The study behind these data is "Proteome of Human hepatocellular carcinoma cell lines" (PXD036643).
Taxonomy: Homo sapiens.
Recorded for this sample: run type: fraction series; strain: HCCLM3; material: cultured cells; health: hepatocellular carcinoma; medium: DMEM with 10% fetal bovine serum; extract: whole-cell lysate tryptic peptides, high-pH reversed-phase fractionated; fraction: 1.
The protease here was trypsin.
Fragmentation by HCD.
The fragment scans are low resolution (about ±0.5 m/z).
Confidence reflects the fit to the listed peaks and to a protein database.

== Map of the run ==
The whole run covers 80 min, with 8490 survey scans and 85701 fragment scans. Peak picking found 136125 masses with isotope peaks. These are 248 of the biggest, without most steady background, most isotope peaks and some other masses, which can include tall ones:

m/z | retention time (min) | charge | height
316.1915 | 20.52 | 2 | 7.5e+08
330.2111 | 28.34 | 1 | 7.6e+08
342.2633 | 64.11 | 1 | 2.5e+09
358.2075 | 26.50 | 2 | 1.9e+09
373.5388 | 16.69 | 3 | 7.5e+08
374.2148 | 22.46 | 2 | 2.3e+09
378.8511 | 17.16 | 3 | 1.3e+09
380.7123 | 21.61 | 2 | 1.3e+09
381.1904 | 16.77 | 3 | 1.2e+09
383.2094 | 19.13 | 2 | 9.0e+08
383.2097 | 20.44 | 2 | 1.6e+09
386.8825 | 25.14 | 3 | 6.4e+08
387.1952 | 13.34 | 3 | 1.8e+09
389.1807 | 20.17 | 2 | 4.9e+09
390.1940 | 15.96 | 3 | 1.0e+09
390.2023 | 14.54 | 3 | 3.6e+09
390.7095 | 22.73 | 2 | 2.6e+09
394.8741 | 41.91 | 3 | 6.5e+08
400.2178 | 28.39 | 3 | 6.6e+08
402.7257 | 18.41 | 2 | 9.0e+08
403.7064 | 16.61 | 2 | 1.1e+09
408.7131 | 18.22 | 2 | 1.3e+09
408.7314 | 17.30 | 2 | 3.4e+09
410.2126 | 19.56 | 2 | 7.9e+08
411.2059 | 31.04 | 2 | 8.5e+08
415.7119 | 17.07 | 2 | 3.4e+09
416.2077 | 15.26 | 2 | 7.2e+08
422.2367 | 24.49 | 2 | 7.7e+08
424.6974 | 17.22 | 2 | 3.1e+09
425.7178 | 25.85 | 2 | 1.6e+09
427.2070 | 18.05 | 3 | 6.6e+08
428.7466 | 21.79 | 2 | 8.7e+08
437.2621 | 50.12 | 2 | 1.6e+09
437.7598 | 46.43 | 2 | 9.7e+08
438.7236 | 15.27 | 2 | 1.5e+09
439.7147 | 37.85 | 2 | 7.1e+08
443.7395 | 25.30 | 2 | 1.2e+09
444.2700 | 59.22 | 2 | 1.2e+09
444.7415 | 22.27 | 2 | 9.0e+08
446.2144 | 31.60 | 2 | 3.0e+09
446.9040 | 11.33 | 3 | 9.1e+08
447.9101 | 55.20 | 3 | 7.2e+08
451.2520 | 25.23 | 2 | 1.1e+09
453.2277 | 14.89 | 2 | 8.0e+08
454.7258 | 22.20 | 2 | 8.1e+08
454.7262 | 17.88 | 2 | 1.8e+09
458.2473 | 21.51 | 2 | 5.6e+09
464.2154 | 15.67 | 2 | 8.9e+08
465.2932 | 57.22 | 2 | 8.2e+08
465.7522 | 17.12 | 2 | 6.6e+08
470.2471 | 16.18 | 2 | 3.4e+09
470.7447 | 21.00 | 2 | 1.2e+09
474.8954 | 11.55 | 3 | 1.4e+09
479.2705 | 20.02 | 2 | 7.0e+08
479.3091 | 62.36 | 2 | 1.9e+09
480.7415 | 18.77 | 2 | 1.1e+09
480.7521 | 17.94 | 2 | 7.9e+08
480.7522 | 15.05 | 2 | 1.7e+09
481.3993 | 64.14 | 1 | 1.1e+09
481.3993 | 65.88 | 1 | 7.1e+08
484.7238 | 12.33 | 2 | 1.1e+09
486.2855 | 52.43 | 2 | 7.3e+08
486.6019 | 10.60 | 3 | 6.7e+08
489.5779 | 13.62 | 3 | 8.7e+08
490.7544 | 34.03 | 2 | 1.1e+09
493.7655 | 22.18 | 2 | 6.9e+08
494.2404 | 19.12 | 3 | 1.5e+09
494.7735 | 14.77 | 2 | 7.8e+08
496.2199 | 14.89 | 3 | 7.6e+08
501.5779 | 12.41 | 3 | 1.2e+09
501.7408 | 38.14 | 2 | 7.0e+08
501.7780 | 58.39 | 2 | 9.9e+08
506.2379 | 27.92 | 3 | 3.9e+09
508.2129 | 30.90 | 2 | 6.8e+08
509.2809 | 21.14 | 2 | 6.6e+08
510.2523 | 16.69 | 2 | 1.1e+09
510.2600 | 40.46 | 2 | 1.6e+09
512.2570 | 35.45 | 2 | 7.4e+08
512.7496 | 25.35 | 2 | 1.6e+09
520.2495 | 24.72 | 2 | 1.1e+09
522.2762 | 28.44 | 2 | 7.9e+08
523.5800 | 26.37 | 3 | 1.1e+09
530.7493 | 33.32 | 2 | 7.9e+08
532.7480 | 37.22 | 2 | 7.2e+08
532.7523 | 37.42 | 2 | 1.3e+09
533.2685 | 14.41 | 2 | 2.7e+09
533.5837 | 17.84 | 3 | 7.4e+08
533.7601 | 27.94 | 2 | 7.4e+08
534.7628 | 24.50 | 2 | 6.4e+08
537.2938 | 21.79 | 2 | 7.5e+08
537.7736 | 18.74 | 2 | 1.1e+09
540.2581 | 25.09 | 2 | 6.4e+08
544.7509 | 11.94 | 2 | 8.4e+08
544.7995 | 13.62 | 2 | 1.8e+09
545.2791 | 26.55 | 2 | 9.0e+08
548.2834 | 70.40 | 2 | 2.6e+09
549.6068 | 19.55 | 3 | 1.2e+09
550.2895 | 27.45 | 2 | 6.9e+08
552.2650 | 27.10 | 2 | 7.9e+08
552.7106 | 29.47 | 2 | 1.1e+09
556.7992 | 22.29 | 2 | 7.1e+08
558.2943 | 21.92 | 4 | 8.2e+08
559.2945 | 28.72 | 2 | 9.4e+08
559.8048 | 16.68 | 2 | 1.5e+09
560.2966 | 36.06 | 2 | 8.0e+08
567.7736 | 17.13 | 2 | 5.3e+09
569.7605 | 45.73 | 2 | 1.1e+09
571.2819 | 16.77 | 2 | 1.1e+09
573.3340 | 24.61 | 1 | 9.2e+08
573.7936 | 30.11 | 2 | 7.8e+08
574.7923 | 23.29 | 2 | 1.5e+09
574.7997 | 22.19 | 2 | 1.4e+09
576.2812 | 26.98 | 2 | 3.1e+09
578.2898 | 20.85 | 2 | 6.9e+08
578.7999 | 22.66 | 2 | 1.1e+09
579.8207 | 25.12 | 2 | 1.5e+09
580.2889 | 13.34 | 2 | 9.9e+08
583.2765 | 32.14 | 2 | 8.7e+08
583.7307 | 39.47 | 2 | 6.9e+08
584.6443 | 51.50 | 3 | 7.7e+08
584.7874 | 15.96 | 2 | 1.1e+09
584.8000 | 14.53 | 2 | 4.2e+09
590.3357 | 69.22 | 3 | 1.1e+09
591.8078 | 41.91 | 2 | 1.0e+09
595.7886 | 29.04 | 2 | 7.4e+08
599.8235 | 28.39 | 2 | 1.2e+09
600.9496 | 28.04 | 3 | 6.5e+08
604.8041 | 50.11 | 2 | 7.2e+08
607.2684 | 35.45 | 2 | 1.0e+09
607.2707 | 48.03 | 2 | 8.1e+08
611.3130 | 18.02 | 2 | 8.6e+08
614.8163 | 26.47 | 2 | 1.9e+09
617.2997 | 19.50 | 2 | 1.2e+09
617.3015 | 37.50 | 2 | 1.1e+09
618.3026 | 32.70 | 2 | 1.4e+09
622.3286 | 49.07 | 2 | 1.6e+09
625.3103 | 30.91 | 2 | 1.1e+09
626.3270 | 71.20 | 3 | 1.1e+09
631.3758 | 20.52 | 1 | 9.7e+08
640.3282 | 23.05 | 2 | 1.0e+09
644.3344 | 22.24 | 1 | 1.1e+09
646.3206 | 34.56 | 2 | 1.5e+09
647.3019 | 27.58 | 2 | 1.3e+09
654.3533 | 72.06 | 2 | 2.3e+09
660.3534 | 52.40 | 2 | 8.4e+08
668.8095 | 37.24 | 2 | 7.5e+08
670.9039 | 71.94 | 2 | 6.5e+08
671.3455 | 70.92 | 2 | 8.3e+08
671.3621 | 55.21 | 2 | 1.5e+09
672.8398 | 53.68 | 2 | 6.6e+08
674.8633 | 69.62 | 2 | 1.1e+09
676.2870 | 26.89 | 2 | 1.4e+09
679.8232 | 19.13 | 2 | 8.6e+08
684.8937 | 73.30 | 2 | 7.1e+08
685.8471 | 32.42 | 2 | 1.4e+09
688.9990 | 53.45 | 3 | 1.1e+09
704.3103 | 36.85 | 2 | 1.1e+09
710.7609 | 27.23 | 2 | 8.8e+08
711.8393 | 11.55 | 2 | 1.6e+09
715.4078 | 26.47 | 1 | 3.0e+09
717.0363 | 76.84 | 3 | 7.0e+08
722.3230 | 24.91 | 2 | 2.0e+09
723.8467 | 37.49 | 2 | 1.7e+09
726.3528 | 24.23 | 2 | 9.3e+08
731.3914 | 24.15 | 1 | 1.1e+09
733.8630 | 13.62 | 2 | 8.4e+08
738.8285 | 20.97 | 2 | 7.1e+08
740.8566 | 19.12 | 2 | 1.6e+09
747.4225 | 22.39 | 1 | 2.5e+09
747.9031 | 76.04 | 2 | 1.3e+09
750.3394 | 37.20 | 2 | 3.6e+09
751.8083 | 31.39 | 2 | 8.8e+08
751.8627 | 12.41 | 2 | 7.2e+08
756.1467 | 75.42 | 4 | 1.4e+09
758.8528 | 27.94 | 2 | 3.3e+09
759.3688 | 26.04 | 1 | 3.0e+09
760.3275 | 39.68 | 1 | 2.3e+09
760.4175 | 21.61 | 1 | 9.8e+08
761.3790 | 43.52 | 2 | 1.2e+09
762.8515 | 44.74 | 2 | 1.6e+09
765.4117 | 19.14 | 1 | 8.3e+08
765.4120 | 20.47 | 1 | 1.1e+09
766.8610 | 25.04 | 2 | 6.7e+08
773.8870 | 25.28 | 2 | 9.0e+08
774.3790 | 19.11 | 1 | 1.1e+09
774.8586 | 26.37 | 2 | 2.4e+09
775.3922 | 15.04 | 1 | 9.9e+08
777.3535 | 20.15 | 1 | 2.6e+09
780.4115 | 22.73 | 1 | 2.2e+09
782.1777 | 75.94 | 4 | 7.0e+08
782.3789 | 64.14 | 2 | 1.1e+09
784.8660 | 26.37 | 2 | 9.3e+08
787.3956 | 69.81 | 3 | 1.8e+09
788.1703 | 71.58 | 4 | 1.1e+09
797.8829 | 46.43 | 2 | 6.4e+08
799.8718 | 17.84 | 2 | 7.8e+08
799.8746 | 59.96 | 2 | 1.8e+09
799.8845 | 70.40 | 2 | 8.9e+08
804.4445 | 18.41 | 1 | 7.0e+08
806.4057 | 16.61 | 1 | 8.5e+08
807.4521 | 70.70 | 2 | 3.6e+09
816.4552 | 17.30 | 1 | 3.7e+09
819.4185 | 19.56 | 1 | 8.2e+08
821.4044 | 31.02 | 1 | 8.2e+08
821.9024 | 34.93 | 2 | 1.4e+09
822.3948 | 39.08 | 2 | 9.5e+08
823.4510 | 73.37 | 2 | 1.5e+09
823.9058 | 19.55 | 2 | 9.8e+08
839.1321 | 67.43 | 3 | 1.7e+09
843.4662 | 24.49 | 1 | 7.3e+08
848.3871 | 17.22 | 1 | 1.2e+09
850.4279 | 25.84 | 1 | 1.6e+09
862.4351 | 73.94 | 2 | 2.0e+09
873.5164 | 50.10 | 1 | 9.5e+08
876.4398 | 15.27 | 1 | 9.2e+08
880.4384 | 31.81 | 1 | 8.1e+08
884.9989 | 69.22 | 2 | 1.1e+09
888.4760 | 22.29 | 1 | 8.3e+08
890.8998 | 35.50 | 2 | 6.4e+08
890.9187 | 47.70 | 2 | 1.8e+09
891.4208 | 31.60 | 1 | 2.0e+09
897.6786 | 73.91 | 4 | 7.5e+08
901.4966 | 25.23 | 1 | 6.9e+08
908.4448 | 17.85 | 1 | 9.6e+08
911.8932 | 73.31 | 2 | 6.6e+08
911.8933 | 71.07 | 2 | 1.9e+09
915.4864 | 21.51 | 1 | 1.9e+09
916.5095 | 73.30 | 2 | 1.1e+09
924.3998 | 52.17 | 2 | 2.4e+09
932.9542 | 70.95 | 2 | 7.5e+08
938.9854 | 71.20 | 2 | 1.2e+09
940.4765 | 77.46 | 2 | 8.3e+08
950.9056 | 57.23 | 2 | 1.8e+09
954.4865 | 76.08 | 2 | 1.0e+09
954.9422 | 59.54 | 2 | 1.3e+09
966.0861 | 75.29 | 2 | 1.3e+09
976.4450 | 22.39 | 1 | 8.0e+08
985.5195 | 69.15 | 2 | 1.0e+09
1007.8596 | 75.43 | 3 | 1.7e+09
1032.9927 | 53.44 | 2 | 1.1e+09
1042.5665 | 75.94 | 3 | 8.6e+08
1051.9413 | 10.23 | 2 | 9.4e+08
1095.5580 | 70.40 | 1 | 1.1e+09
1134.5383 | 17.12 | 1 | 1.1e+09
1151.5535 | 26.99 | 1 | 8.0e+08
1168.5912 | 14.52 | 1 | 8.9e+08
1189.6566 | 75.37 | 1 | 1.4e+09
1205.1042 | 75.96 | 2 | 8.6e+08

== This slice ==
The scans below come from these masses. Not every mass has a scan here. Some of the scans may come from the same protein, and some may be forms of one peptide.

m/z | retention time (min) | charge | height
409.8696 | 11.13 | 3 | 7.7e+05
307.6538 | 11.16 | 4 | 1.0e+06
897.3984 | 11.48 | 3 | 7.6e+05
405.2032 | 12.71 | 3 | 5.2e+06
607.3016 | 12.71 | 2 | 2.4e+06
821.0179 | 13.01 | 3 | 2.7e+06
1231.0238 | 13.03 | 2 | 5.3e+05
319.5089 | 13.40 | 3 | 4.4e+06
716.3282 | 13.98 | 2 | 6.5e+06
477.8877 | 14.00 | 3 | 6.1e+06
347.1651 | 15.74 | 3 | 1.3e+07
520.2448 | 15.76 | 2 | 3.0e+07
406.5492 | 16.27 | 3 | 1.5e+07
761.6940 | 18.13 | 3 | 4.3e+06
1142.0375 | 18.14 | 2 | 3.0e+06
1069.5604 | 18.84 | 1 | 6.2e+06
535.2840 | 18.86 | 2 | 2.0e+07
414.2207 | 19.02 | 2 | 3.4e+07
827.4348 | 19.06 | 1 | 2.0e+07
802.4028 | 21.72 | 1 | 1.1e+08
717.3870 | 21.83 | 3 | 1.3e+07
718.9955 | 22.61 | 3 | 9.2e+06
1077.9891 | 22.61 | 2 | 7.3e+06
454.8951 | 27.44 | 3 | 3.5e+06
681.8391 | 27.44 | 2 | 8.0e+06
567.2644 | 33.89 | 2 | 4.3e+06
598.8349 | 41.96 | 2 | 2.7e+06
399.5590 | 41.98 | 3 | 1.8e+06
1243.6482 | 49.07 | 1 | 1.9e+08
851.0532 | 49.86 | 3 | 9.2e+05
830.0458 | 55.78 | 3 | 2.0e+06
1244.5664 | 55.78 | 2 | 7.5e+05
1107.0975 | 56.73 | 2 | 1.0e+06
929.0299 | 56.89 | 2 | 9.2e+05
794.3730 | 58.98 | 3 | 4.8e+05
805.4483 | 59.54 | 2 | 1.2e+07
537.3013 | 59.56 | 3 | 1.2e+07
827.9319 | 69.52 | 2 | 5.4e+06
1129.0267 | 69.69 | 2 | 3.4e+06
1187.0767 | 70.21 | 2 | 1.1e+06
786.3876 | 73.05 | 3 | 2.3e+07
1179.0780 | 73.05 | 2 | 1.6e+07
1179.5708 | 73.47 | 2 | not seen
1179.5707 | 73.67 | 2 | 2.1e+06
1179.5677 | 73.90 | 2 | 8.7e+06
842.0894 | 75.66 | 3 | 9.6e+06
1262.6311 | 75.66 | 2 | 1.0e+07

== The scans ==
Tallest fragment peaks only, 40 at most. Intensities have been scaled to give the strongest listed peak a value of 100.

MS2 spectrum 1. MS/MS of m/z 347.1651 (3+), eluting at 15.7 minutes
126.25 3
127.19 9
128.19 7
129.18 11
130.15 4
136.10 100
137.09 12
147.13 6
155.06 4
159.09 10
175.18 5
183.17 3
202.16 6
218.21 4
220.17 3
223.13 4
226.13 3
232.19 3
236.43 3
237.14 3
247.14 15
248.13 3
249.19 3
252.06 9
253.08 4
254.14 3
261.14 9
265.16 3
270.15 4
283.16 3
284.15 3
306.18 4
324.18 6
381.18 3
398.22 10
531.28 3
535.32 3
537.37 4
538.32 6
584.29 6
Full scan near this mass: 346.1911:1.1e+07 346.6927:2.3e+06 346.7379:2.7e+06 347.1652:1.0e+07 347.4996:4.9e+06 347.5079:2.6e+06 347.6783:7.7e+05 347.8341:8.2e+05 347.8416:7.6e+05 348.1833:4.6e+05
Identified fragments: 147.13 y1, 261.14 y2, 398.22 y3, 249.19 y4++, 584.29 y5, 129.18 y1-H2O, 265.16 a2, 136.10 imm. Y
Peptide call: EYYSVHNK
Estimated confidence: firm
Also possible: -

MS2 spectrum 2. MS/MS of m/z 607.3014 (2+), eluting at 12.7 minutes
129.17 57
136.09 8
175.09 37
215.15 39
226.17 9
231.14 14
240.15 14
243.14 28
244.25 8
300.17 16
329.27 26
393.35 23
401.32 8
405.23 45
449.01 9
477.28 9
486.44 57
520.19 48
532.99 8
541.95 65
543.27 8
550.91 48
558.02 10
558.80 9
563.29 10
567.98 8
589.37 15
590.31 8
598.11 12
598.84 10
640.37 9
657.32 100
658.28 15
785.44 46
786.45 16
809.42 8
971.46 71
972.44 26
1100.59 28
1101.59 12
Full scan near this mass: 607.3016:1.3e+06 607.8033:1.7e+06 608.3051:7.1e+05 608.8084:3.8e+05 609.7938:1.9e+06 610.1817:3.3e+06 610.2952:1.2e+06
Identified fragments: 175.09 y1, 405.23 y3, 520.19 y4, 657.32 y5, 329.27 y5++, 785.44 y6, 393.35 y6++, 971.46 y8, 486.44 y8++, 1100.59 y9, 550.91 y9++, 243.14 b2, 300.17 b3, 809.42 b7, 640.37 y5-NH3, 477.28 y8-H2O++, 541.95 y9-H2O++, 215.15 a2, 401.32 a4, 598.11 parent-H2O++, 658.28 y5 isotope, 786.45 y6 isotope, 972.44 y8 isotope, 1101.59 y9 isotope
Peptide call: IEGEKHDMVR
Estimated confidence: firm
Also possible: -

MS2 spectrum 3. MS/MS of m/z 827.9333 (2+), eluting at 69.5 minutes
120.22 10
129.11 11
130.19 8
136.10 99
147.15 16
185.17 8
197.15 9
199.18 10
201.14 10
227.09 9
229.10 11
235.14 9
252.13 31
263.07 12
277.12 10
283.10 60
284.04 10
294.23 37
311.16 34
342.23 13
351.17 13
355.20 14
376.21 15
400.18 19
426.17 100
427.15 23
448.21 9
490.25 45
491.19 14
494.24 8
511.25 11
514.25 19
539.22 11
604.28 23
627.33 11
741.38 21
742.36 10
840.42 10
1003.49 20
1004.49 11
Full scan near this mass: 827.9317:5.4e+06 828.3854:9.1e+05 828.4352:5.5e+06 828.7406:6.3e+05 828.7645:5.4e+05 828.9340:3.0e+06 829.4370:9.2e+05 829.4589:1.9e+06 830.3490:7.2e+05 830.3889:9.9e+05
Identified fragments: 147.15 y1, 294.23 y2, 490.25 y4, 604.28 y5, 741.38 y6, 840.42 y7, 1003.49 y8, 311.16 b2, 426.17 b3, 539.22 b4, 129.11 y1-H2O, 277.12 y2-NH3, 376.21 y3-NH3, 494.24 y8-NH3++, 283.10 a2, 511.25 a4, 120.22 imm. F, 427.15 b3 isotope, 491.19 y4 isotope, 742.36 y6 isotope, 1004.49 y8 isotope
Peptide call: YFDLIYVHNPVFK
Estimated confidence: firm
Also possible: -

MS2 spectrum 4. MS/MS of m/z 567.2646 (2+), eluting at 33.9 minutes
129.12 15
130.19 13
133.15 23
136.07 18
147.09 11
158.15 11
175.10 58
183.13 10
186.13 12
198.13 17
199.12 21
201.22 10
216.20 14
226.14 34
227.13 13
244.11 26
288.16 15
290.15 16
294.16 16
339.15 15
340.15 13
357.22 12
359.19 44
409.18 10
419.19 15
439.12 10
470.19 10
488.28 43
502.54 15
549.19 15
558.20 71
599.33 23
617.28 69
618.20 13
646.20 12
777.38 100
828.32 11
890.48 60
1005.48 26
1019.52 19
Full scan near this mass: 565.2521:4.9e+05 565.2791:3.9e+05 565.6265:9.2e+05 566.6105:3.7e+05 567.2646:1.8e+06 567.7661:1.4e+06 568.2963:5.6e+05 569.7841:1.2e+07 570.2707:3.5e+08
Identified fragments: 175.10 y1, 288.16 y2, 359.19 y3, 488.28 y4, 617.28 y5, 777.38 y6, 890.48 y7, 1005.48 y8, 244.11 b2, 357.22 b3, 646.20 b5, 158.15 y1-NH3, 599.33 y5-H2O, 226.14 b2-H2O, 339.15 b3-H2O, 828.32 b7-H2O, 216.20 a2, 558.20 parent-H2O++, 618.20 y5 isotope
Peptide call: QDLC[Carbamidomethyl]EEALR
Estimated confidence: firm
Also possible: -

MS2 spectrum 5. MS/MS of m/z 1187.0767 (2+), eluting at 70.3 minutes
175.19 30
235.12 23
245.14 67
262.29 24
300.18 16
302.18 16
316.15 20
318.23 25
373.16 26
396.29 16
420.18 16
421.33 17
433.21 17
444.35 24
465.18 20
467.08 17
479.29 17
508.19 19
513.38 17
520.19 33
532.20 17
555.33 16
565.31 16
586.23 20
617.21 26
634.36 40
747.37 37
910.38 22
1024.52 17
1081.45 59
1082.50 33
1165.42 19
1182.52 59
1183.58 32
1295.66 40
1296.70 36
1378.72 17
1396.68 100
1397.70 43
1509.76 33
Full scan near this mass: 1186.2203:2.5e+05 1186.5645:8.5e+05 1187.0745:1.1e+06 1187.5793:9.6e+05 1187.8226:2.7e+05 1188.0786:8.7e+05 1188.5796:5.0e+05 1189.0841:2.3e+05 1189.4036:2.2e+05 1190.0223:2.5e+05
Identified fragments: 175.19 y1, 262.29 y2, 433.21 y4, 520.19 y5, 634.36 y6, 747.37 y7, 910.38 y8, 1024.52 y9, 1081.45 y10, 1182.52 y11, 1295.66 y12, 1396.68 y13, 1509.76 y14, 318.23 b3, 465.18 b4, 245.14 y2-NH3, 617.21 y6-NH3, 1165.42 y11-NH3, 1378.72 y13-H2O, 300.18 b3-H2O, 508.19 a5, 565.31 a6, 1082.50 y10 isotope, 1183.58 y11 isotope, 1296.70 y12 isotope, 1397.70 y13 isotope
Peptide call: YGPM[Oxidation]AGGTLLTLTGNYLNSGNSR
Estimated confidence: firm
Also possible: -

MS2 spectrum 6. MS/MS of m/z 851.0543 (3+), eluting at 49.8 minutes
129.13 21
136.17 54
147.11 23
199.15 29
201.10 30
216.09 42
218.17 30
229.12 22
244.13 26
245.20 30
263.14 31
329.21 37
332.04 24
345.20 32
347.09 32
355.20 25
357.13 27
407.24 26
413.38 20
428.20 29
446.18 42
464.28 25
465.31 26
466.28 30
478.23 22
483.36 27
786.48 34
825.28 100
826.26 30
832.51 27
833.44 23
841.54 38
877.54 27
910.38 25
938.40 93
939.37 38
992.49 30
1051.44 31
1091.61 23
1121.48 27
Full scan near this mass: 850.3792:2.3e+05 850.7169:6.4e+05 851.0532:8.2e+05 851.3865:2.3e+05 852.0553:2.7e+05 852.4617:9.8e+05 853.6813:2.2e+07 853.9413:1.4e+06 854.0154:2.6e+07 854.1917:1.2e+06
Identified fragments: 147.11 y1, 218.17 y2, 347.09 y3, 446.18 y4, 877.54 y9, 992.49 y10, 1121.48 y11, 466.28 b4, 825.28 b7, 413.38 b7++, 938.40 b8, 1051.44 b9, 129.13 y1-H2O, 201.10 y2-NH3, 428.20 y4-H2O, 910.38 a8, 136.17 imm. Y, 826.26 b7 isotope, 939.37 b8 isotope
Peptide call: HEQADEDLLSQYEN[Deamidated]GSSTVVEAK at M+1
Estimated confidence: good
Also possible: -

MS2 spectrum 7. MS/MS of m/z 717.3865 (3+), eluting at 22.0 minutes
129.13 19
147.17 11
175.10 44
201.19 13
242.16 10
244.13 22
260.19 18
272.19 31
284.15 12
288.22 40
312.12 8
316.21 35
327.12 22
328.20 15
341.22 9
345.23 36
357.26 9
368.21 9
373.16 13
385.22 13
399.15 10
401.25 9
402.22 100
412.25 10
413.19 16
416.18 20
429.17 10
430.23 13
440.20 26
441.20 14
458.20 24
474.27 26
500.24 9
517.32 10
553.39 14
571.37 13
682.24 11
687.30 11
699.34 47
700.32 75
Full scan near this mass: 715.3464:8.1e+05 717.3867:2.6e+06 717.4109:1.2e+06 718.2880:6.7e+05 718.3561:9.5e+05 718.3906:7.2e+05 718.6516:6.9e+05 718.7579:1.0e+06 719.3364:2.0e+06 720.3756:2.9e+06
Identified fragments: 147.17 y1, 260.19 y2, 373.16 y3, 368.21 y6++, 682.24 y11++, 345.23 b3, 571.37 b5, 129.13 y1-H2O, 242.16 y2-H2O, 327.12 b3-H2O, 440.20 b4-H2O, 458.20 b4 or b8++
Peptide call: EKSLLSQEKEELQM[Oxidation]SLLK at M+1
Estimated confidence: firm
Also possible: -

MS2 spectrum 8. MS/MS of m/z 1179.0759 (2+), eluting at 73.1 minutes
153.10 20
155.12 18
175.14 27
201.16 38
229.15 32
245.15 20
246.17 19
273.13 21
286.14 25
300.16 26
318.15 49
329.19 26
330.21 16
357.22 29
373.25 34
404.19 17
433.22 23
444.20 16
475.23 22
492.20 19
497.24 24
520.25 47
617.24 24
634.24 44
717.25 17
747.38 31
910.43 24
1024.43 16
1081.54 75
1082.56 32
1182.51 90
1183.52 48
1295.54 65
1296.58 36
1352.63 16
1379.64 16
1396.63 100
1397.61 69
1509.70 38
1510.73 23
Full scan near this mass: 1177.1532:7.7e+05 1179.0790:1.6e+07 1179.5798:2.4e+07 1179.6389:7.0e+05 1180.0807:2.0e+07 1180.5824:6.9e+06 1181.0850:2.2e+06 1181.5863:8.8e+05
Against scan 5, this peptide measures about 16.00 Da lighter. Recurring here: scan 5's y7, y8, y9, y10, y11, y12, y13 and y14.
Identified fragments: 175.14 y1, 433.22 y4, 747.38 y7, 910.43 y8, 1024.43 y9, 1081.54 y10, 1182.51 y11, 1295.54 y12, 1396.63 y13, 1509.70 y14, 318.15 b3, 245.15 y2-NH3, 1379.64 y13-NH3, 300.16 b3-H2O, 717.25 b8-H2O, 492.20 a5, 520.25 y5 or b5, 617.24 y6-NH3 or b7-NH3, 634.24 y6 or b7, 1082.56 y10 isotope, 1183.52 y11 isotope, 1296.58 y12 isotope, 1397.61 y13 isotope, 1510.73 y14 isotope
Peptide call: YGPMAGGTLLTLTGNYLNSGNSR
Estimated confidence: firm
Also possible: -

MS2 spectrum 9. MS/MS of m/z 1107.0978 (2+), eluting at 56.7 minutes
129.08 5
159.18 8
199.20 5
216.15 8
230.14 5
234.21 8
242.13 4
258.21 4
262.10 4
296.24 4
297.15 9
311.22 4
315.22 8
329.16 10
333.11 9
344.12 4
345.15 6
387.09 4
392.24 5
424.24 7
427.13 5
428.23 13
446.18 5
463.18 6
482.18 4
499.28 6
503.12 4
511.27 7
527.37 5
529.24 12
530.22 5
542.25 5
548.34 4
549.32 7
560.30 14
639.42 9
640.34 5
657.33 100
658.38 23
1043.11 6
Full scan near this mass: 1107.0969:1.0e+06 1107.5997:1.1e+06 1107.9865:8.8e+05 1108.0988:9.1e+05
Identified fragments: 234.21 y2, 463.18 y4, 560.30 y5, 657.33 y6, 315.22 b3, 428.23 b4, 527.37 b5, 129.08 y1-H2O, 216.15 y2-H2O, 344.12 y3-H2O, 345.15 y3-NH3, 446.18 y4-NH3, 542.25 y5-H2O, 639.42 y6-H2O, 297.15 b3-H2O, 159.18 a2, 499.28 a5, 658.38 y6 isotope
Peptide call: VSQLVAQQVTQQFVPPTQSK
Estimated confidence: good
Also possible: -

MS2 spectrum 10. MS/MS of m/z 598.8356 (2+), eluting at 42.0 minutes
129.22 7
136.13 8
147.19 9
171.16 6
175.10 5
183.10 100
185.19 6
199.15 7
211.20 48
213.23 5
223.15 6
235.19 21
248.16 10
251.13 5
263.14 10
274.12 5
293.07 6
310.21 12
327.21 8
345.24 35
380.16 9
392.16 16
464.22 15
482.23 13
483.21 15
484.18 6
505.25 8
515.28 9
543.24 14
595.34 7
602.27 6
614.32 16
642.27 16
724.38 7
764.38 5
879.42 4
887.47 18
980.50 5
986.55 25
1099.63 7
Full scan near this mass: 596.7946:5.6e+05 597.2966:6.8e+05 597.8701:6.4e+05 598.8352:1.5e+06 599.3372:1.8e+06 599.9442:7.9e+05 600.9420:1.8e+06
Identified fragments: 147.19 y1, 248.16 y2, 345.24 y3, 482.23 y4, 595.34 y5, 724.38 y6, 887.47 y7, 986.55 y8, 1099.63 y9, 211.20 b2, 310.21 b3, 602.27 b5, 129.22 y1-H2O, 327.21 y3-H2O, 464.22 y4-H2O, 183.10 a2, 136.13 imm. Y
Peptide call: PIVYEIHPTK
Estimated confidence: firm
Also possible: -

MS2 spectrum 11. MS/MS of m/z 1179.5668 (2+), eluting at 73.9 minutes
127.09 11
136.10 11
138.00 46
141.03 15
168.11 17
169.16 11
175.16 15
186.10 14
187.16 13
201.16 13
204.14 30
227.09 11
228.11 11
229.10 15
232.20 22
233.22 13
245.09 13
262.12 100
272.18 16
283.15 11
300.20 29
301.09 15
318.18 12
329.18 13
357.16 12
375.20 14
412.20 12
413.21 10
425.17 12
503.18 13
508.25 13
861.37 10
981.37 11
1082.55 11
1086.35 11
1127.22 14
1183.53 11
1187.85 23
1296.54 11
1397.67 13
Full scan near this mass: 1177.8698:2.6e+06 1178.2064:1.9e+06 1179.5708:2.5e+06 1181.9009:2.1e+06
Relative to scan 5, the neutral mass is about 15.02 Da lighter. The peaks in common include that scan's b3, y1 and y2.
Identified fragments: 175.16 y1, 262.12 y2, 1082.55 y10, 1183.53 y11, 1296.54 y12, 1397.67 y13, 318.18 b3, 245.09 y2-NH3, 300.20 b3-H2O, 503.18 y5-H2O or b5-NH3
Peptide call: YGPMAGGTLLTLTGNYLNSGN[Deamidated]SR
Estimated confidence: good
Also possible: -

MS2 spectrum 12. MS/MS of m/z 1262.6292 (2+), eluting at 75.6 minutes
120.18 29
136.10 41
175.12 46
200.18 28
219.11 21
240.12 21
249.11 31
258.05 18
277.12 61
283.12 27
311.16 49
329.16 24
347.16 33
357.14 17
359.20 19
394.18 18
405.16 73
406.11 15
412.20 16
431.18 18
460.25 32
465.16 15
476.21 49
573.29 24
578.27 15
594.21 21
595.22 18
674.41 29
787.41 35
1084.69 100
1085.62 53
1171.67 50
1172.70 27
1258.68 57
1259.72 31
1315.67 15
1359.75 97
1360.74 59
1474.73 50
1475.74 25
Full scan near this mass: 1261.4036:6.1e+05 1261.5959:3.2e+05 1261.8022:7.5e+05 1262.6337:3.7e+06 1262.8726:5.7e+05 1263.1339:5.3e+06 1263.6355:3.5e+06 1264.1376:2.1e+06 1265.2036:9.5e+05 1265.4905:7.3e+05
Identified fragments: 175.12 y1, 359.20 y3, 460.25 y4, 573.29 y5, 674.41 y6, 787.41 y7, 1084.69 y10, 1171.67 y11, 1258.68 y12, 1359.75 y13, 1474.73 y14, 277.12 b2, 405.16 b3, 476.21 b4, 249.11 a2, 136.10 imm. Y, 406.11 b3 isotope, 1085.62 y10 isotope, 1172.70 y11 isotope, 1259.72 y12 isotope, 1360.74 y13 isotope, 1475.74 y14 isotope
Peptide call: FEQAFYTYDTSSPSILTLTAIR
Estimated confidence: firm
Also possible: -

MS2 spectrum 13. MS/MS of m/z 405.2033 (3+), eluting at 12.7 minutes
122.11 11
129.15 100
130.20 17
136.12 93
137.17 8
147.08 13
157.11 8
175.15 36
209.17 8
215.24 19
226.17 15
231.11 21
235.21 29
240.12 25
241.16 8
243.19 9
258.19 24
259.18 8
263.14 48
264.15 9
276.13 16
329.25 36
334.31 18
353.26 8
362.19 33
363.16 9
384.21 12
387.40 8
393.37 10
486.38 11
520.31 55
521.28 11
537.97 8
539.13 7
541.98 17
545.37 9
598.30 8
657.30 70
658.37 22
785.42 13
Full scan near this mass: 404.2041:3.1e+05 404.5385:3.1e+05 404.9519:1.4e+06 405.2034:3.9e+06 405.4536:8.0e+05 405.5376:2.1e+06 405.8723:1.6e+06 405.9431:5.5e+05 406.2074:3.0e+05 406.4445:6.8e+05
Same neutral mass as scan 2, at another charge and at about the same time. Recurring here: that scan's b2, y1, y4, y5, y5++, y6, y6++ and y8++.
Identified fragments: 175.15 y1, 520.31 y4, 657.30 y5, 329.25 y5++, 785.42 y6, 393.37 y6++, 486.38 y8++, 243.19 b2, 157.11 y1-H2O, 387.40 y3-H2O, 541.98 y9-H2O++, 215.24 a2 or b4++, 521.28 y4 isotope, 658.37 y5 isotope
Peptide call: IEGEKHDMVR
Estimated confidence: firm
Also possible: -

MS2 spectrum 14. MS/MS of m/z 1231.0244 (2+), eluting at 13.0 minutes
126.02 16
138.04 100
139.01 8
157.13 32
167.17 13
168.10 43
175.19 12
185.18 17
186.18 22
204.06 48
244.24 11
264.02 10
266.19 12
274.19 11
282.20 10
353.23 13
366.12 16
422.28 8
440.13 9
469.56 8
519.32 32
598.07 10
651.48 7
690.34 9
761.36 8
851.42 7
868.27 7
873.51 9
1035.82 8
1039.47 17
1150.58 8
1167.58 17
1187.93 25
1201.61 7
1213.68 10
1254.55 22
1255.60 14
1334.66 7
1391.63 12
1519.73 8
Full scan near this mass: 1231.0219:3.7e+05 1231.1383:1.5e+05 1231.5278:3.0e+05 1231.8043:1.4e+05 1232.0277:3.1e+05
Identified fragments: 175.19 y1, 519.32 y4, 1039.47 y10, 1167.58 y11, 1254.55 y12, 1391.63 y13, 1519.73 y14, 1187.93 y24++, 185.18 b2, 282.20 b3, 353.23 b4, 440.13 b5, 1150.58 y11-NH3, 167.17 b2-H2O, 422.28 b5-H2O, 651.48 b8-H2O, 157.13 a2, 1255.60 y12 isotope
Peptide call: SPPASSAASADQHSQSGSSSDNTER
Estimated confidence: firm
Also possible: -

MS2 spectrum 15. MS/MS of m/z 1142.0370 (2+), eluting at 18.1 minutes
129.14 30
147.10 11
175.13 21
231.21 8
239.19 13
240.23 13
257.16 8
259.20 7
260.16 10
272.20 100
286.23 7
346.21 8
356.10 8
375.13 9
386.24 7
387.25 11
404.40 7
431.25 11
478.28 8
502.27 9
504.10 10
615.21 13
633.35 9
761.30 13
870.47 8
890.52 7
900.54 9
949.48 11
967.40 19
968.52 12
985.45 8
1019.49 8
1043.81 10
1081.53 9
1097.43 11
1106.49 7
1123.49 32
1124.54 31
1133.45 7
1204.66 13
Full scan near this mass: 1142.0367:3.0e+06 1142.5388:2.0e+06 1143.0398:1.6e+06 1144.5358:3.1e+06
Identified fragments: 147.10 y1, 260.16 y2, 375.13 y3, 504.10 y4, 633.35 y5, 761.30 y6, 890.52 y7, 1019.49 y8, 1204.66 y10, 257.16 b2, 404.40 b3, 129.14 y1-H2O, 615.21 y5-H2O, 239.19 b2-H2O, 386.24 b3-H2O, 387.25 b3-NH3
Peptide call: KQFSSASSQQGQEEKEEDLK
Estimated confidence: firm
Also possible: -

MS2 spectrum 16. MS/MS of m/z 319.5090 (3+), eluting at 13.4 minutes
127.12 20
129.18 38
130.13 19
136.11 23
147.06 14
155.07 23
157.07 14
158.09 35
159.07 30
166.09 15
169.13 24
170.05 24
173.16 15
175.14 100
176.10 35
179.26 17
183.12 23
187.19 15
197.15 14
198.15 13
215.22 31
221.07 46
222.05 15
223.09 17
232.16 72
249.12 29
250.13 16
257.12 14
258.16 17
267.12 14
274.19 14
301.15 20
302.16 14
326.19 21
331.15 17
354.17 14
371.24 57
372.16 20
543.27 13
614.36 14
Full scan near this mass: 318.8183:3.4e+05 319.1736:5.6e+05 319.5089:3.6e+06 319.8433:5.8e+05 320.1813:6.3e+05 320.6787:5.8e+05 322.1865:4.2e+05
Identified fragments: 175.14 y1, 129.18 b2, 258.16 b6++, 157.07 y1-H2O
Peptide call: AGLSGEIGPR
Estimated confidence: tentative
Also possible: -

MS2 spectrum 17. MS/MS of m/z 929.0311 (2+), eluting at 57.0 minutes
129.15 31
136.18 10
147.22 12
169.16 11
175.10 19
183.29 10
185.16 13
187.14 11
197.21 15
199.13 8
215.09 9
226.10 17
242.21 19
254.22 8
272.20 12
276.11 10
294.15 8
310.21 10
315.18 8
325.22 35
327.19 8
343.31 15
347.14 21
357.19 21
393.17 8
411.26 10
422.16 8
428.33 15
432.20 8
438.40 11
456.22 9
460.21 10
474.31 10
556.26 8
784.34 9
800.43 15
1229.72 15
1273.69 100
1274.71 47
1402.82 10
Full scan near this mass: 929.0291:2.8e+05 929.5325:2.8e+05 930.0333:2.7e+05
Identified fragments: 175.10 y1, 800.43 y7, 474.31 y8++, 1273.69 y11, 129.15 b2, 242.21 b3, 343.31 b4, 456.22 b5, 272.20 y2-NH3, 325.22 b4-H2O, 438.40 b5-H2O, 315.18 a4, 428.33 a5, 556.26 a6, 1274.71 y11 isotope
Peptide call: AGLTLKPQTFPLTVTNR
Estimated confidence: firm
Also possible: -

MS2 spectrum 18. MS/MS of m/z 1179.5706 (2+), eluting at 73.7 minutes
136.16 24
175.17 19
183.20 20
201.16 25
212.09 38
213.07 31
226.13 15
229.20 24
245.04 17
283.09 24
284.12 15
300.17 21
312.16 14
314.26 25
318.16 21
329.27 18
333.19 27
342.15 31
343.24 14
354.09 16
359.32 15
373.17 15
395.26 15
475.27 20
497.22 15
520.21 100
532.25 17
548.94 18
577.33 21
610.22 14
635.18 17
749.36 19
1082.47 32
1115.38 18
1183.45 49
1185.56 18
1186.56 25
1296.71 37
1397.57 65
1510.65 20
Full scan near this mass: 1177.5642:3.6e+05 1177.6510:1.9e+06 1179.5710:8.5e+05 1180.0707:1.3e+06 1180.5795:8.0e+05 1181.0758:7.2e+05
The same precursor as scan 11 and at about the same time. A modification may sit on another residue here, which would move the fragments between the two sites. Shared peaks include that scan's b3, y1, y10, y11, y12 and y13.
Identified fragments: 175.17 y1, 635.18 y6, 1082.47 y10, 1183.45 y11, 1296.71 y12, 1397.57 y13, 1510.65 y14, 318.16 b3, 577.33 b6, 245.04 y2-NH3, 300.17 b3-H2O, 520.21 y5 or b5
Peptide call: YGPMAGGTLLTLTGNYLN[Deamidated]SGNSR
Estimated confidence: fair
Also possible: -

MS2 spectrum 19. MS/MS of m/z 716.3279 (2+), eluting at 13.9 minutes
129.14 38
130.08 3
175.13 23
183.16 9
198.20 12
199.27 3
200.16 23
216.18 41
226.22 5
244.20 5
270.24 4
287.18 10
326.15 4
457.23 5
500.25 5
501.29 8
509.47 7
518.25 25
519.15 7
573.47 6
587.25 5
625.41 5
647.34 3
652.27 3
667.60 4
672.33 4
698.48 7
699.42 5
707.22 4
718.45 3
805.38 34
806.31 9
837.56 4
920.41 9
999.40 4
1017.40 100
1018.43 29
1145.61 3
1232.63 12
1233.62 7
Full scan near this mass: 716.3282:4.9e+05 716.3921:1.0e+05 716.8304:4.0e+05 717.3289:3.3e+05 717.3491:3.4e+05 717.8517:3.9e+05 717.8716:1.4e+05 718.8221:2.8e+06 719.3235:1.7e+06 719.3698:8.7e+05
Identified fragments: 175.13 y1, 518.25 y4, 647.34 y5, 718.45 y6, 805.38 y7, 920.41 y8, 1017.40 y9, 509.47 y9++, 1145.61 y10, 573.47 y10++, 1232.63 y11, 200.16 b2, 287.18 b3, 501.29 y4-NH3, 999.40 y9-H2O, 183.16 b2-NH3, 270.24 b3-NH3, 519.15 y4 isotope, 806.31 y7 isotope, 1018.43 y9 isotope, 1233.62 y11 isotope
Peptide call: AQSKPDSAEPMDR
Estimated confidence: firm
Also possible: -

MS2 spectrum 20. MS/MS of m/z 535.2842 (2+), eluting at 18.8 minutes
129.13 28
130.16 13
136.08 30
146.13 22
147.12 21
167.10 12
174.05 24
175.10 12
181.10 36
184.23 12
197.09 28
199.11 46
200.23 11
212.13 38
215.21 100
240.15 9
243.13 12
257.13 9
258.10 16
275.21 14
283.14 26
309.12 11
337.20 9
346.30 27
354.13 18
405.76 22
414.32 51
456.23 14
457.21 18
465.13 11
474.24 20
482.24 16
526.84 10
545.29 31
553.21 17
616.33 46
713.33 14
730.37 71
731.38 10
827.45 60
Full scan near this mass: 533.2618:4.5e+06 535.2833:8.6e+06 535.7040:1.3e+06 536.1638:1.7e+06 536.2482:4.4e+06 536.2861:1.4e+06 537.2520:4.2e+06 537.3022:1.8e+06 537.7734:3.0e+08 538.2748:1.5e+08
Identified fragments: 147.12 y1, 275.21 y2, 346.30 y3, 474.24 y4, 545.29 y5, 616.33 y6, 730.37 y7, 827.45 y8, 414.32 y8++, 243.13 b2, 129.13 y1-H2O, 257.13 y2-H2O, 258.10 y2-NH3, 456.23 y4-H2O, 457.21 y4-NH3, 713.33 y7-NH3, 215.21 a2, 731.38 y7 isotope
Peptide call: ELPNAAQAQK
Estimated confidence: firm
Also possible: -

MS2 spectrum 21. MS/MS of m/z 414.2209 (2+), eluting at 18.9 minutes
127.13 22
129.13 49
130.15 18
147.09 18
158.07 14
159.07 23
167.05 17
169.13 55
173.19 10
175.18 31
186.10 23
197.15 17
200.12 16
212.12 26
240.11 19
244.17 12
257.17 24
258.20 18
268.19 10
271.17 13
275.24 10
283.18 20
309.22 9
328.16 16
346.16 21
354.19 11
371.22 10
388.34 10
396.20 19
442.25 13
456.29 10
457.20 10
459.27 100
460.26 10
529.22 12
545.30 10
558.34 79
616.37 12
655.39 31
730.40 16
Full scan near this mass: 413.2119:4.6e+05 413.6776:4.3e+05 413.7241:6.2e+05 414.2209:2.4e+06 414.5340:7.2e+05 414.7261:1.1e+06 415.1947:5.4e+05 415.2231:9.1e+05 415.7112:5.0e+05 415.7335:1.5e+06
Relative to scan 20, this peptide measures about 242.13 Da lighter. Shared peaks include scan 20's y1, y2, y3, y5, y6 and y7.
Identified fragments: 147.09 y1, 275.24 y2, 346.16 y3, 545.30 y5, 616.37 y6, 730.40 y7, 212.12 b2, 283.18 b3, 354.19 b4, 129.13 y1-H2O, 257.17 y2-H2O, 328.16 y3-H2O
Peptide call: PNAAQAQK
Estimated confidence: firm
Also possible: -

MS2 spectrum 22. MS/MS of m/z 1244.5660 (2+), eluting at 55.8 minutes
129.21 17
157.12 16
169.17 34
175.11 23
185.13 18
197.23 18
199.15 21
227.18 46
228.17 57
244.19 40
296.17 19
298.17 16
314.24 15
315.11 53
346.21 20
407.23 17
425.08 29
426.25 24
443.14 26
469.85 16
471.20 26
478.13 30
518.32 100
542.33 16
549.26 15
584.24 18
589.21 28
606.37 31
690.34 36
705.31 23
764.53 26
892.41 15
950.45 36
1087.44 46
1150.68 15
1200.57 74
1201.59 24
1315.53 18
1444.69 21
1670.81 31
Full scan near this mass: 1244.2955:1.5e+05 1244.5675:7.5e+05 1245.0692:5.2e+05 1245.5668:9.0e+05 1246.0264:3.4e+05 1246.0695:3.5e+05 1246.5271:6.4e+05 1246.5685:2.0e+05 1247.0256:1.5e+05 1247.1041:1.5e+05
Identified fragments: 175.11 y1, 518.32 y4, 764.53 y6, 950.45 y8, 1087.44 y9, 1200.57 y10, 1315.53 y11, 1444.69 y12, 1670.81 y14, 892.41 y15++, 228.17 b2, 542.33 b5, 705.31 b6, 157.12 y1-H2O, 1201.59 y10 isotope
Peptide call: VQADQYIPEEDIHGEMDTIER
Estimated confidence: firm
Also possible: -

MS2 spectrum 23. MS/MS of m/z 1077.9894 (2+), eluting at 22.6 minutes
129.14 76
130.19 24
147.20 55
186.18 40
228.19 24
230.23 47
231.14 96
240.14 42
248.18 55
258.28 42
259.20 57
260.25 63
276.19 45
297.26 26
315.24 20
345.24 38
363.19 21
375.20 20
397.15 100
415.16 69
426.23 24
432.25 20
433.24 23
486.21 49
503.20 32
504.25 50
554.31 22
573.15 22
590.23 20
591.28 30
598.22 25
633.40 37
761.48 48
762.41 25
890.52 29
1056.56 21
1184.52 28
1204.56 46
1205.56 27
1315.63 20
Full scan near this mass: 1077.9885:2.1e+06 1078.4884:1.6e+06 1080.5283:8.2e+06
Compared with scan 15, the neutral mass is about 128.10 Da lighter. Shared peaks include scan 15's y1, y2, y3, y5, y6, y7 and y10. Moved by the same mass: that scan's b3 to 276.19 (b2 here).
Identified fragments: 147.20 y1, 260.25 y2, 375.20 y3, 633.40 y5, 761.48 y6, 890.52 y7, 1204.56 y10, 276.19 b2, 363.19 b3, 129.14 y1-H2O, 1315.63 y11-NH3, 258.28 b2-H2O, 259.20 b2-NH3, 345.24 b3-H2O, 432.25 b4-H2O, 433.24 b4-NH3, 503.20 b5-H2O, 590.23 b6-H2O, 591.28 b6-NH3, 248.18 a2, 504.25 y4 or b5-NH3, 762.41 y6 isotope, 1205.56 y10 isotope
Peptide call: QFSSASSQQGQEEKEEDLK
Estimated confidence: firm
Also possible: -

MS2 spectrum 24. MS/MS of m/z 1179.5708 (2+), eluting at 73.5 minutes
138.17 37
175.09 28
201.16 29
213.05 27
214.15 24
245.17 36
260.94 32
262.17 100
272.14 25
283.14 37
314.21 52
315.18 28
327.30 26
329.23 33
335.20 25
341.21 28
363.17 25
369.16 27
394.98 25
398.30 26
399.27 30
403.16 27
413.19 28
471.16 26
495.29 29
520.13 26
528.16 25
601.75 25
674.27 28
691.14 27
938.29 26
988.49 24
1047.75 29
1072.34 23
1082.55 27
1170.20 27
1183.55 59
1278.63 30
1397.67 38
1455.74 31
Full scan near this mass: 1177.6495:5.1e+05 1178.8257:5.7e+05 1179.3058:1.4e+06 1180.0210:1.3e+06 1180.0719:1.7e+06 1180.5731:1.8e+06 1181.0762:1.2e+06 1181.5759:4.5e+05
Same precursor as scan 11 and at about the same time. Recurring here: scan 11's y1, y2, y10, y11 and y13.
Identified fragments: 175.09 y1, 262.17 y2, 1082.55 y10, 1183.55 y11, 1397.67 y13, 520.13 b5, 245.17 y2-NH3, 1278.63 y12-H2O
Peptide call: YGPMAGGTLLTLTGNYLNSGN[Deamidated]SR
Estimated confidence: fair
Also possible: YGPMAGGTLLTLTGNYLN[Deamidated]SGNSR (speculative); YGPMAGGTLLTLTGN[Deamidated]YLNSGNSR (speculative)
Same sequence; the site is what is uncertain.

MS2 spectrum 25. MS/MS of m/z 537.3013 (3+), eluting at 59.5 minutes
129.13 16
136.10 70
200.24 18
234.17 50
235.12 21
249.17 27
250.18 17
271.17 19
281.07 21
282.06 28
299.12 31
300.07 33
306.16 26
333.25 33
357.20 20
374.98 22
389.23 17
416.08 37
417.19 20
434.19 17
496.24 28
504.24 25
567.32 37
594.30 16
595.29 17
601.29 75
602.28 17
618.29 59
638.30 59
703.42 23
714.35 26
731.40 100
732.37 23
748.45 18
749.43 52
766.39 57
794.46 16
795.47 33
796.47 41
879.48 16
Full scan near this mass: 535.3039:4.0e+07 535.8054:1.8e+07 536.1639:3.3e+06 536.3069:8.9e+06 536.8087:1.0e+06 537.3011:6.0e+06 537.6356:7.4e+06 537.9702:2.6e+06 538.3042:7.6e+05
Identified fragments: 234.17 y2, 333.25 y3, 496.24 y4, 567.32 y5, 638.30 y6, 766.39 y7, 879.48 y8, 357.20 b3, 504.24 b4, 618.29 b5, 731.40 b6, 129.13 y1-H2O, 601.29 b5-NH3, 714.35 b6-NH3, 703.42 a6, 136.10 imm. Y, 602.28 b5-NH3 isotope
Peptide call: KEVFNILQAAYVSK
Estimated confidence: firm
Also possible: -

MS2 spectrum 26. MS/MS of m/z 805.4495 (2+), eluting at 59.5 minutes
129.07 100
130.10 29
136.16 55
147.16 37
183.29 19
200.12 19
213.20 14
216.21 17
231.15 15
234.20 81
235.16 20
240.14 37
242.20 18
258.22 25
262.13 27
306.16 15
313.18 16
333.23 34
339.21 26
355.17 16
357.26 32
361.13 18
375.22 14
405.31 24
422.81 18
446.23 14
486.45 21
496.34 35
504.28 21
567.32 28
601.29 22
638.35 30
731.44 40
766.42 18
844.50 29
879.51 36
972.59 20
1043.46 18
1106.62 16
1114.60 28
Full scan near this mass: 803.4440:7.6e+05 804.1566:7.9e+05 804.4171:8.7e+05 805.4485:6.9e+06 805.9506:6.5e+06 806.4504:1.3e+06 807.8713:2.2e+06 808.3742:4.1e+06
Same neutral mass as scan 25, in a different charge state and at about the same time. Shared peaks include that scan's b6, y2, y3, y4, y5, y6, y7 and y8.
Identified fragments: 147.16 y1, 234.20 y2, 333.23 y3, 496.34 y4, 567.32 y5, 638.35 y6, 766.42 y7, 879.51 y8, 1106.62 y10, 258.22 b2, 357.26 b3, 504.28 b4, 731.44 b6, 844.50 b7, 422.81 b7++, 972.59 b8, 1043.46 b9, 1114.60 b10, 129.07 y1-H2O, 216.21 y2-H2O, 240.14 b2-H2O, 339.21 b3-H2O, 601.29 b5-NH3, 136.16 imm. Y
Peptide call: KEVFNILQAAYVSK
Estimated confidence: firm
Also possible: -

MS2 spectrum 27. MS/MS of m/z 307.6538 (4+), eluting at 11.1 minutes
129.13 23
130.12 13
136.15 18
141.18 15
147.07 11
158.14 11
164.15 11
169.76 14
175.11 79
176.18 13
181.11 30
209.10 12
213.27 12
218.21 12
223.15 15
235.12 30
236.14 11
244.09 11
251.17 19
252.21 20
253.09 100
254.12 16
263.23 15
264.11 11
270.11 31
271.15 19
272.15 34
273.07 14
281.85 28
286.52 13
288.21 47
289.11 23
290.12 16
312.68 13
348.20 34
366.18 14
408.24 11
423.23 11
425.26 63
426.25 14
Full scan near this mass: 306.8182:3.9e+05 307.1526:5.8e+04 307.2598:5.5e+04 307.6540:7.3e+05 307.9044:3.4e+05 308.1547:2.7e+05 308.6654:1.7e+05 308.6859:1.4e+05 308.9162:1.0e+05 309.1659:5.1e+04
Identified fragments: 175.11 y1, 288.21 y2, 425.26 y3, 253.09 b2, 366.18 b3, 423.23 b4, 158.14 y1-NH3, 270.11 y2-H2O, 408.24 y3-NH3, 235.12 b2-H2O, 348.20 b3-H2O, 426.25 y3 isotope
Peptide call: HDLGENHHLR
Estimated confidence: firm
Also possible: -

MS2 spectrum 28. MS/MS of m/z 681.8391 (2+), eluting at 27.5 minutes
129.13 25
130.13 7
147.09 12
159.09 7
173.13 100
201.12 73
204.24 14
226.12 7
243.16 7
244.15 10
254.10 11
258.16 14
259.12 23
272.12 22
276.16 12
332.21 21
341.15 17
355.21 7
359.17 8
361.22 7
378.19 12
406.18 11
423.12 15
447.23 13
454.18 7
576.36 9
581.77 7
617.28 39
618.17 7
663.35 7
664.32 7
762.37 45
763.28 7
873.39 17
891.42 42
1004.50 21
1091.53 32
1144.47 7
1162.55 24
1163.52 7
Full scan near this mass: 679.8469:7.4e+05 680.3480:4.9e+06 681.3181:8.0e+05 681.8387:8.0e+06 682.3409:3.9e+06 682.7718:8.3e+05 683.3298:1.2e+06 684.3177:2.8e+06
Identified fragments: 147.09 y1, 204.24 y2, 332.21 y3, 447.23 y4, 576.36 y5, 762.37 y7, 891.42 y8, 1004.50 y9, 1091.53 y10, 1162.55 y11, 581.77 y11++, 201.12 b2, 272.12 b3, 359.17 b4, 129.13 y1-H2O, 873.39 y8-H2O, 1144.47 y11-H2O, 254.10 b3-H2O, 341.15 b4-H2O, 454.18 b5-H2O, 173.13 a2, 244.15 a3, 763.28 y7 isotope, 1163.52 y11 isotope
Peptide call: SLASLEGEEDKGK
Estimated confidence: firm
Also possible: -

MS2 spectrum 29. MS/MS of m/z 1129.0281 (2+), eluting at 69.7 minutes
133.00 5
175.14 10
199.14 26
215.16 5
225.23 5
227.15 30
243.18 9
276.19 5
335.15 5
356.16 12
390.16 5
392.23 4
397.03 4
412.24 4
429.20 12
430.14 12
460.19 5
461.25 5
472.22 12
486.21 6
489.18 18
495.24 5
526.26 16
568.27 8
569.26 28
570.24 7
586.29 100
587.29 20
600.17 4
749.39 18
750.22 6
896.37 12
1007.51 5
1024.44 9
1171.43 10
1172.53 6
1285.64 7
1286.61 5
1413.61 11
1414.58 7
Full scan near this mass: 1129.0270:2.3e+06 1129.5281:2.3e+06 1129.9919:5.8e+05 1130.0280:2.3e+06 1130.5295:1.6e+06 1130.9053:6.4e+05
Identified fragments: 175.14 y1, 335.15 y2, 392.23 y3, 489.18 y4, 586.29 y5, 749.39 y6, 896.37 y7, 1024.44 y8, 1171.43 y9, 1285.64 y10, 1413.61 y12, 227.15 b2, 356.16 b3, 526.26 b5, 472.22 y4-NH3, 568.27 y5-H2O, 569.26 y5-NH3, 199.14 a2, 570.24 y5-NH3 isotope, 587.29 y5 isotope, 750.22 y6 isotope, 1172.53 y9 isotope, 1286.61 y10 isotope, 1414.58 y12 isotope
Peptide call: LLELGC[Carbamidomethyl]GTGANFQFYPPGC[Carbamidomethyl]R
Estimated confidence: firm
Also possible: -

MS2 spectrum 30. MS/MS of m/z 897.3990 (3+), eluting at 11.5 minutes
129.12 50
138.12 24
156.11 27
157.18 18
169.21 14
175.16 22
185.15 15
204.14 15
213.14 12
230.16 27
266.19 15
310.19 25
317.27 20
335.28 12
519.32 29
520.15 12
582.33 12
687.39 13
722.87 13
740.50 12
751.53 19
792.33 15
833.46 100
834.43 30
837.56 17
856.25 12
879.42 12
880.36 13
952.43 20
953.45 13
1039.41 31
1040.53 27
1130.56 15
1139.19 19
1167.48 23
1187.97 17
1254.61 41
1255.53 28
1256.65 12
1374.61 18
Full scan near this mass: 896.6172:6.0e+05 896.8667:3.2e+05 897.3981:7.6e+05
Compared with scan 14, this peptide measures about 229.14 Da heavier. Shared peaks include scan 14's y1, y4, y10, y11, y12 and y24++. Shifted by that mass: that scan's b4 to 582.33 (b6 here).
Identified fragments: 175.16 y1, 519.32 y4, 952.43 y9, 1039.41 y10, 1167.48 y11, 1254.61 y12, 1139.19 y23++, 1187.97 y24++, 792.33 y24+++, 230.16 b2, 317.27 b3, 582.33 b6, 335.28 b7++, 1374.61 y13-NH3, 687.39 y13-H2O++, 751.53 y14-H2O++, 213.14 b2-NH3, 520.15 y4 isotope, 953.45 y9 isotope, 1255.53 y12 isotope
Peptide call: TKSPPASSAASADQHSQSGSSSDNTER
Estimated confidence: good
Also possible: -

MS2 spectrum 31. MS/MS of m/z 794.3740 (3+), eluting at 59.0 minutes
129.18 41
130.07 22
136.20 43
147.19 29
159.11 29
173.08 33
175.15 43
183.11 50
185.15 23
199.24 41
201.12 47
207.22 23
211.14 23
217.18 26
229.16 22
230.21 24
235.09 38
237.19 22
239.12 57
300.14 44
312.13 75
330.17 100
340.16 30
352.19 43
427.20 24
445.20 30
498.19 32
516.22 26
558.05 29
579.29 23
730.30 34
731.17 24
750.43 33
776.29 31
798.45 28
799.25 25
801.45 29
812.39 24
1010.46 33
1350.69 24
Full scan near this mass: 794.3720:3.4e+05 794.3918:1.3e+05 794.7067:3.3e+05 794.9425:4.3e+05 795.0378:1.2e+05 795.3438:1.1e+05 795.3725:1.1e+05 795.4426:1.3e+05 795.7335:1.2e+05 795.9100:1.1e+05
Identified fragments: none
Peptide call: no confident match

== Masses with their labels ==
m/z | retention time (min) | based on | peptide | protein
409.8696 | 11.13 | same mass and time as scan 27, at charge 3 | HDLGENHHLR | PTBP1 (or a close relative)
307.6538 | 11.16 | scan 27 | HDLGENHHLR | PTBP1 (or a close relative)
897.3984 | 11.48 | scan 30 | TKSPPASSAASADQHSQSGSSSDNTER | YAF2
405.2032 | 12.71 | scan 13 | IEGEKHDMVR | CTNNBL1
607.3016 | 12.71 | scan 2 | IEGEKHDMVR | CTNNBL1
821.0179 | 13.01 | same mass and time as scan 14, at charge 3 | SPPASSAASADQHSQSGSSSDNTER | YAF2
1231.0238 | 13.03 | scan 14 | SPPASSAASADQHSQSGSSSDNTER | YAF2
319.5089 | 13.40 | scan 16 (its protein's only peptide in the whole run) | AGLSGEIGPR (uncertain) | ACTRT1, if the peptide is right (rests on one peptide)
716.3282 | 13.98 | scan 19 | AQSKPDSAEPMDR | MET
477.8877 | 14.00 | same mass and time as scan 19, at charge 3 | AQSKPDSAEPMDR | MET
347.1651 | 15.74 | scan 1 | EYYSVHNK | MET
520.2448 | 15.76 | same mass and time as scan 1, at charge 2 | EYYSVHNK | MET
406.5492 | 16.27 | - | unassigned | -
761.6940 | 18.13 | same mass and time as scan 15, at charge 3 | KQFSSASSQQGQEEKEEDLK | EIF2B3
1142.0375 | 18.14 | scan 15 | KQFSSASSQQGQEEKEEDLK | EIF2B3
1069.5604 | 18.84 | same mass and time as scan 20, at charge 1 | ELPNAAQAQK | SMARCA5
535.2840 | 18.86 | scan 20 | ELPNAAQAQK | SMARCA5
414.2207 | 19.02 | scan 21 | PNAAQAQK | SMARCA5
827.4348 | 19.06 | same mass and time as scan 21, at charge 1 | PNAAQAQK | SMARCA5
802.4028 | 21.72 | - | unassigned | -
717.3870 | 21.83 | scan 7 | EKSLLSQEKEELQM[Oxidation]SLLK at M+1 | TRIP11
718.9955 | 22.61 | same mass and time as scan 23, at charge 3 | QFSSASSQQGQEEKEEDLK | EIF2B3
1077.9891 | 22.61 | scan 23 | QFSSASSQQGQEEKEEDLK | EIF2B3
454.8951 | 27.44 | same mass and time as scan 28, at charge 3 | SLASLEGEEDKGK | AKAP1
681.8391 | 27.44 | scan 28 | SLASLEGEEDKGK | AKAP1
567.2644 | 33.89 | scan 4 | QDLC[Carbamidomethyl]EEALR | PRPF6
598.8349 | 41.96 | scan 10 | PIVYEIHPTK | MET
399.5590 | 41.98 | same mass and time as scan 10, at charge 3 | PIVYEIHPTK | MET
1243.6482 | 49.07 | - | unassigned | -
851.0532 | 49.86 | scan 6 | HEQADEDLLSQYEN[Deamidated]GSSTVVEAK at M+1 | TOPBP1
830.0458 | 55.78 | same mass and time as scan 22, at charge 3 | VQADQYIPEEDIHGEMDTIER | MICALL1
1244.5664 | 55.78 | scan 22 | VQADQYIPEEDIHGEMDTIER | MICALL1
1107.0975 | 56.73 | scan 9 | VSQLVAQQVTQQFVPPTQSK | YAF2
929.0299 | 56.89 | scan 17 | AGLTLKPQTFPLTVTNR | NOMO1
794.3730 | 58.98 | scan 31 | unassigned | -
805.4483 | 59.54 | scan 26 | KEVFNILQAAYVSK | MET
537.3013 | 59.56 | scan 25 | KEVFNILQAAYVSK | MET
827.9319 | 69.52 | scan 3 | YFDLIYVHNPVFK | MET
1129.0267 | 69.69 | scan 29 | LLELGC[Carbamidomethyl]GTGANFQFYPPGC[Carbamidomethyl]R | TMT1B
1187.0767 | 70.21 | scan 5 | YGPM[Oxidation]AGGTLLTLTGNYLNSGNSR | MET
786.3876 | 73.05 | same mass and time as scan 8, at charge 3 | YGPMAGGTLLTLTGNYLNSGNSR | MET
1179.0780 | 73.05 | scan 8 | YGPMAGGTLLTLTGNYLNSGNSR | MET
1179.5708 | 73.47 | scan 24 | YGPMAGGTLLTLTGNYLNSGN[Deamidated]SR (site uncertain) | MET
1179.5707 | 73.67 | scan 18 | YGPMAGGTLLTLTGNYLN[Deamidated]SGNSR (uncertain) | MET, if the peptide is right
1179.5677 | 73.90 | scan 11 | YGPMAGGTLLTLTGNYLNSGN[Deamidated]SR | MET
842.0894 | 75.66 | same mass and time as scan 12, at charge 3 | FEQAFYTYDTSSPSILTLTAIR | NOMO1 (or a close relative)
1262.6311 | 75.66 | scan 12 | FEQAFYTYDTSSPSILTLTAIR | NOMO1 (or a close relative)

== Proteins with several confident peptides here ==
- Scans 1, 3, 5, 8, 10, 11, 19, 24, 25 and 26: 6 peptides of Hepatocyte growth factor receptor (MET, P08581). These scans cover residues 311-324, 347-359, 666-688, 742-751, 830-842 and 1233-1240 of its 1390 residues. Scan 18 may belong here too.
- Scans 9, 14 and 30: 3 peptides of YY1-associated factor 2 (YAF2, Q8IY57). These scans cover residues 56-75 and 134-160 of its 180 residues.
- Scans 12 and 17: 2 peptides of BOS complex subunit NOMO1 (NOMO1, Q15155). These scans cover residues 475-491 and 644-665 of its 1222 residues. 1 of the peptides could also come from a close relative.
- Scans 15 and 23: 2 peptides of Translation initiation factor eIF2B subunit gamma (EIF2B3, Q9NR50). These scans cover residues 235-254 of its 452 residues.
- Scans 20 and 21: 2 peptides of SWI/SNF-related matrix-associated actin-dependent regulator of chromatin subfamily A member 5 (SMARCA5, O60264). These scans cover residues 805-814 of its 1052 residues.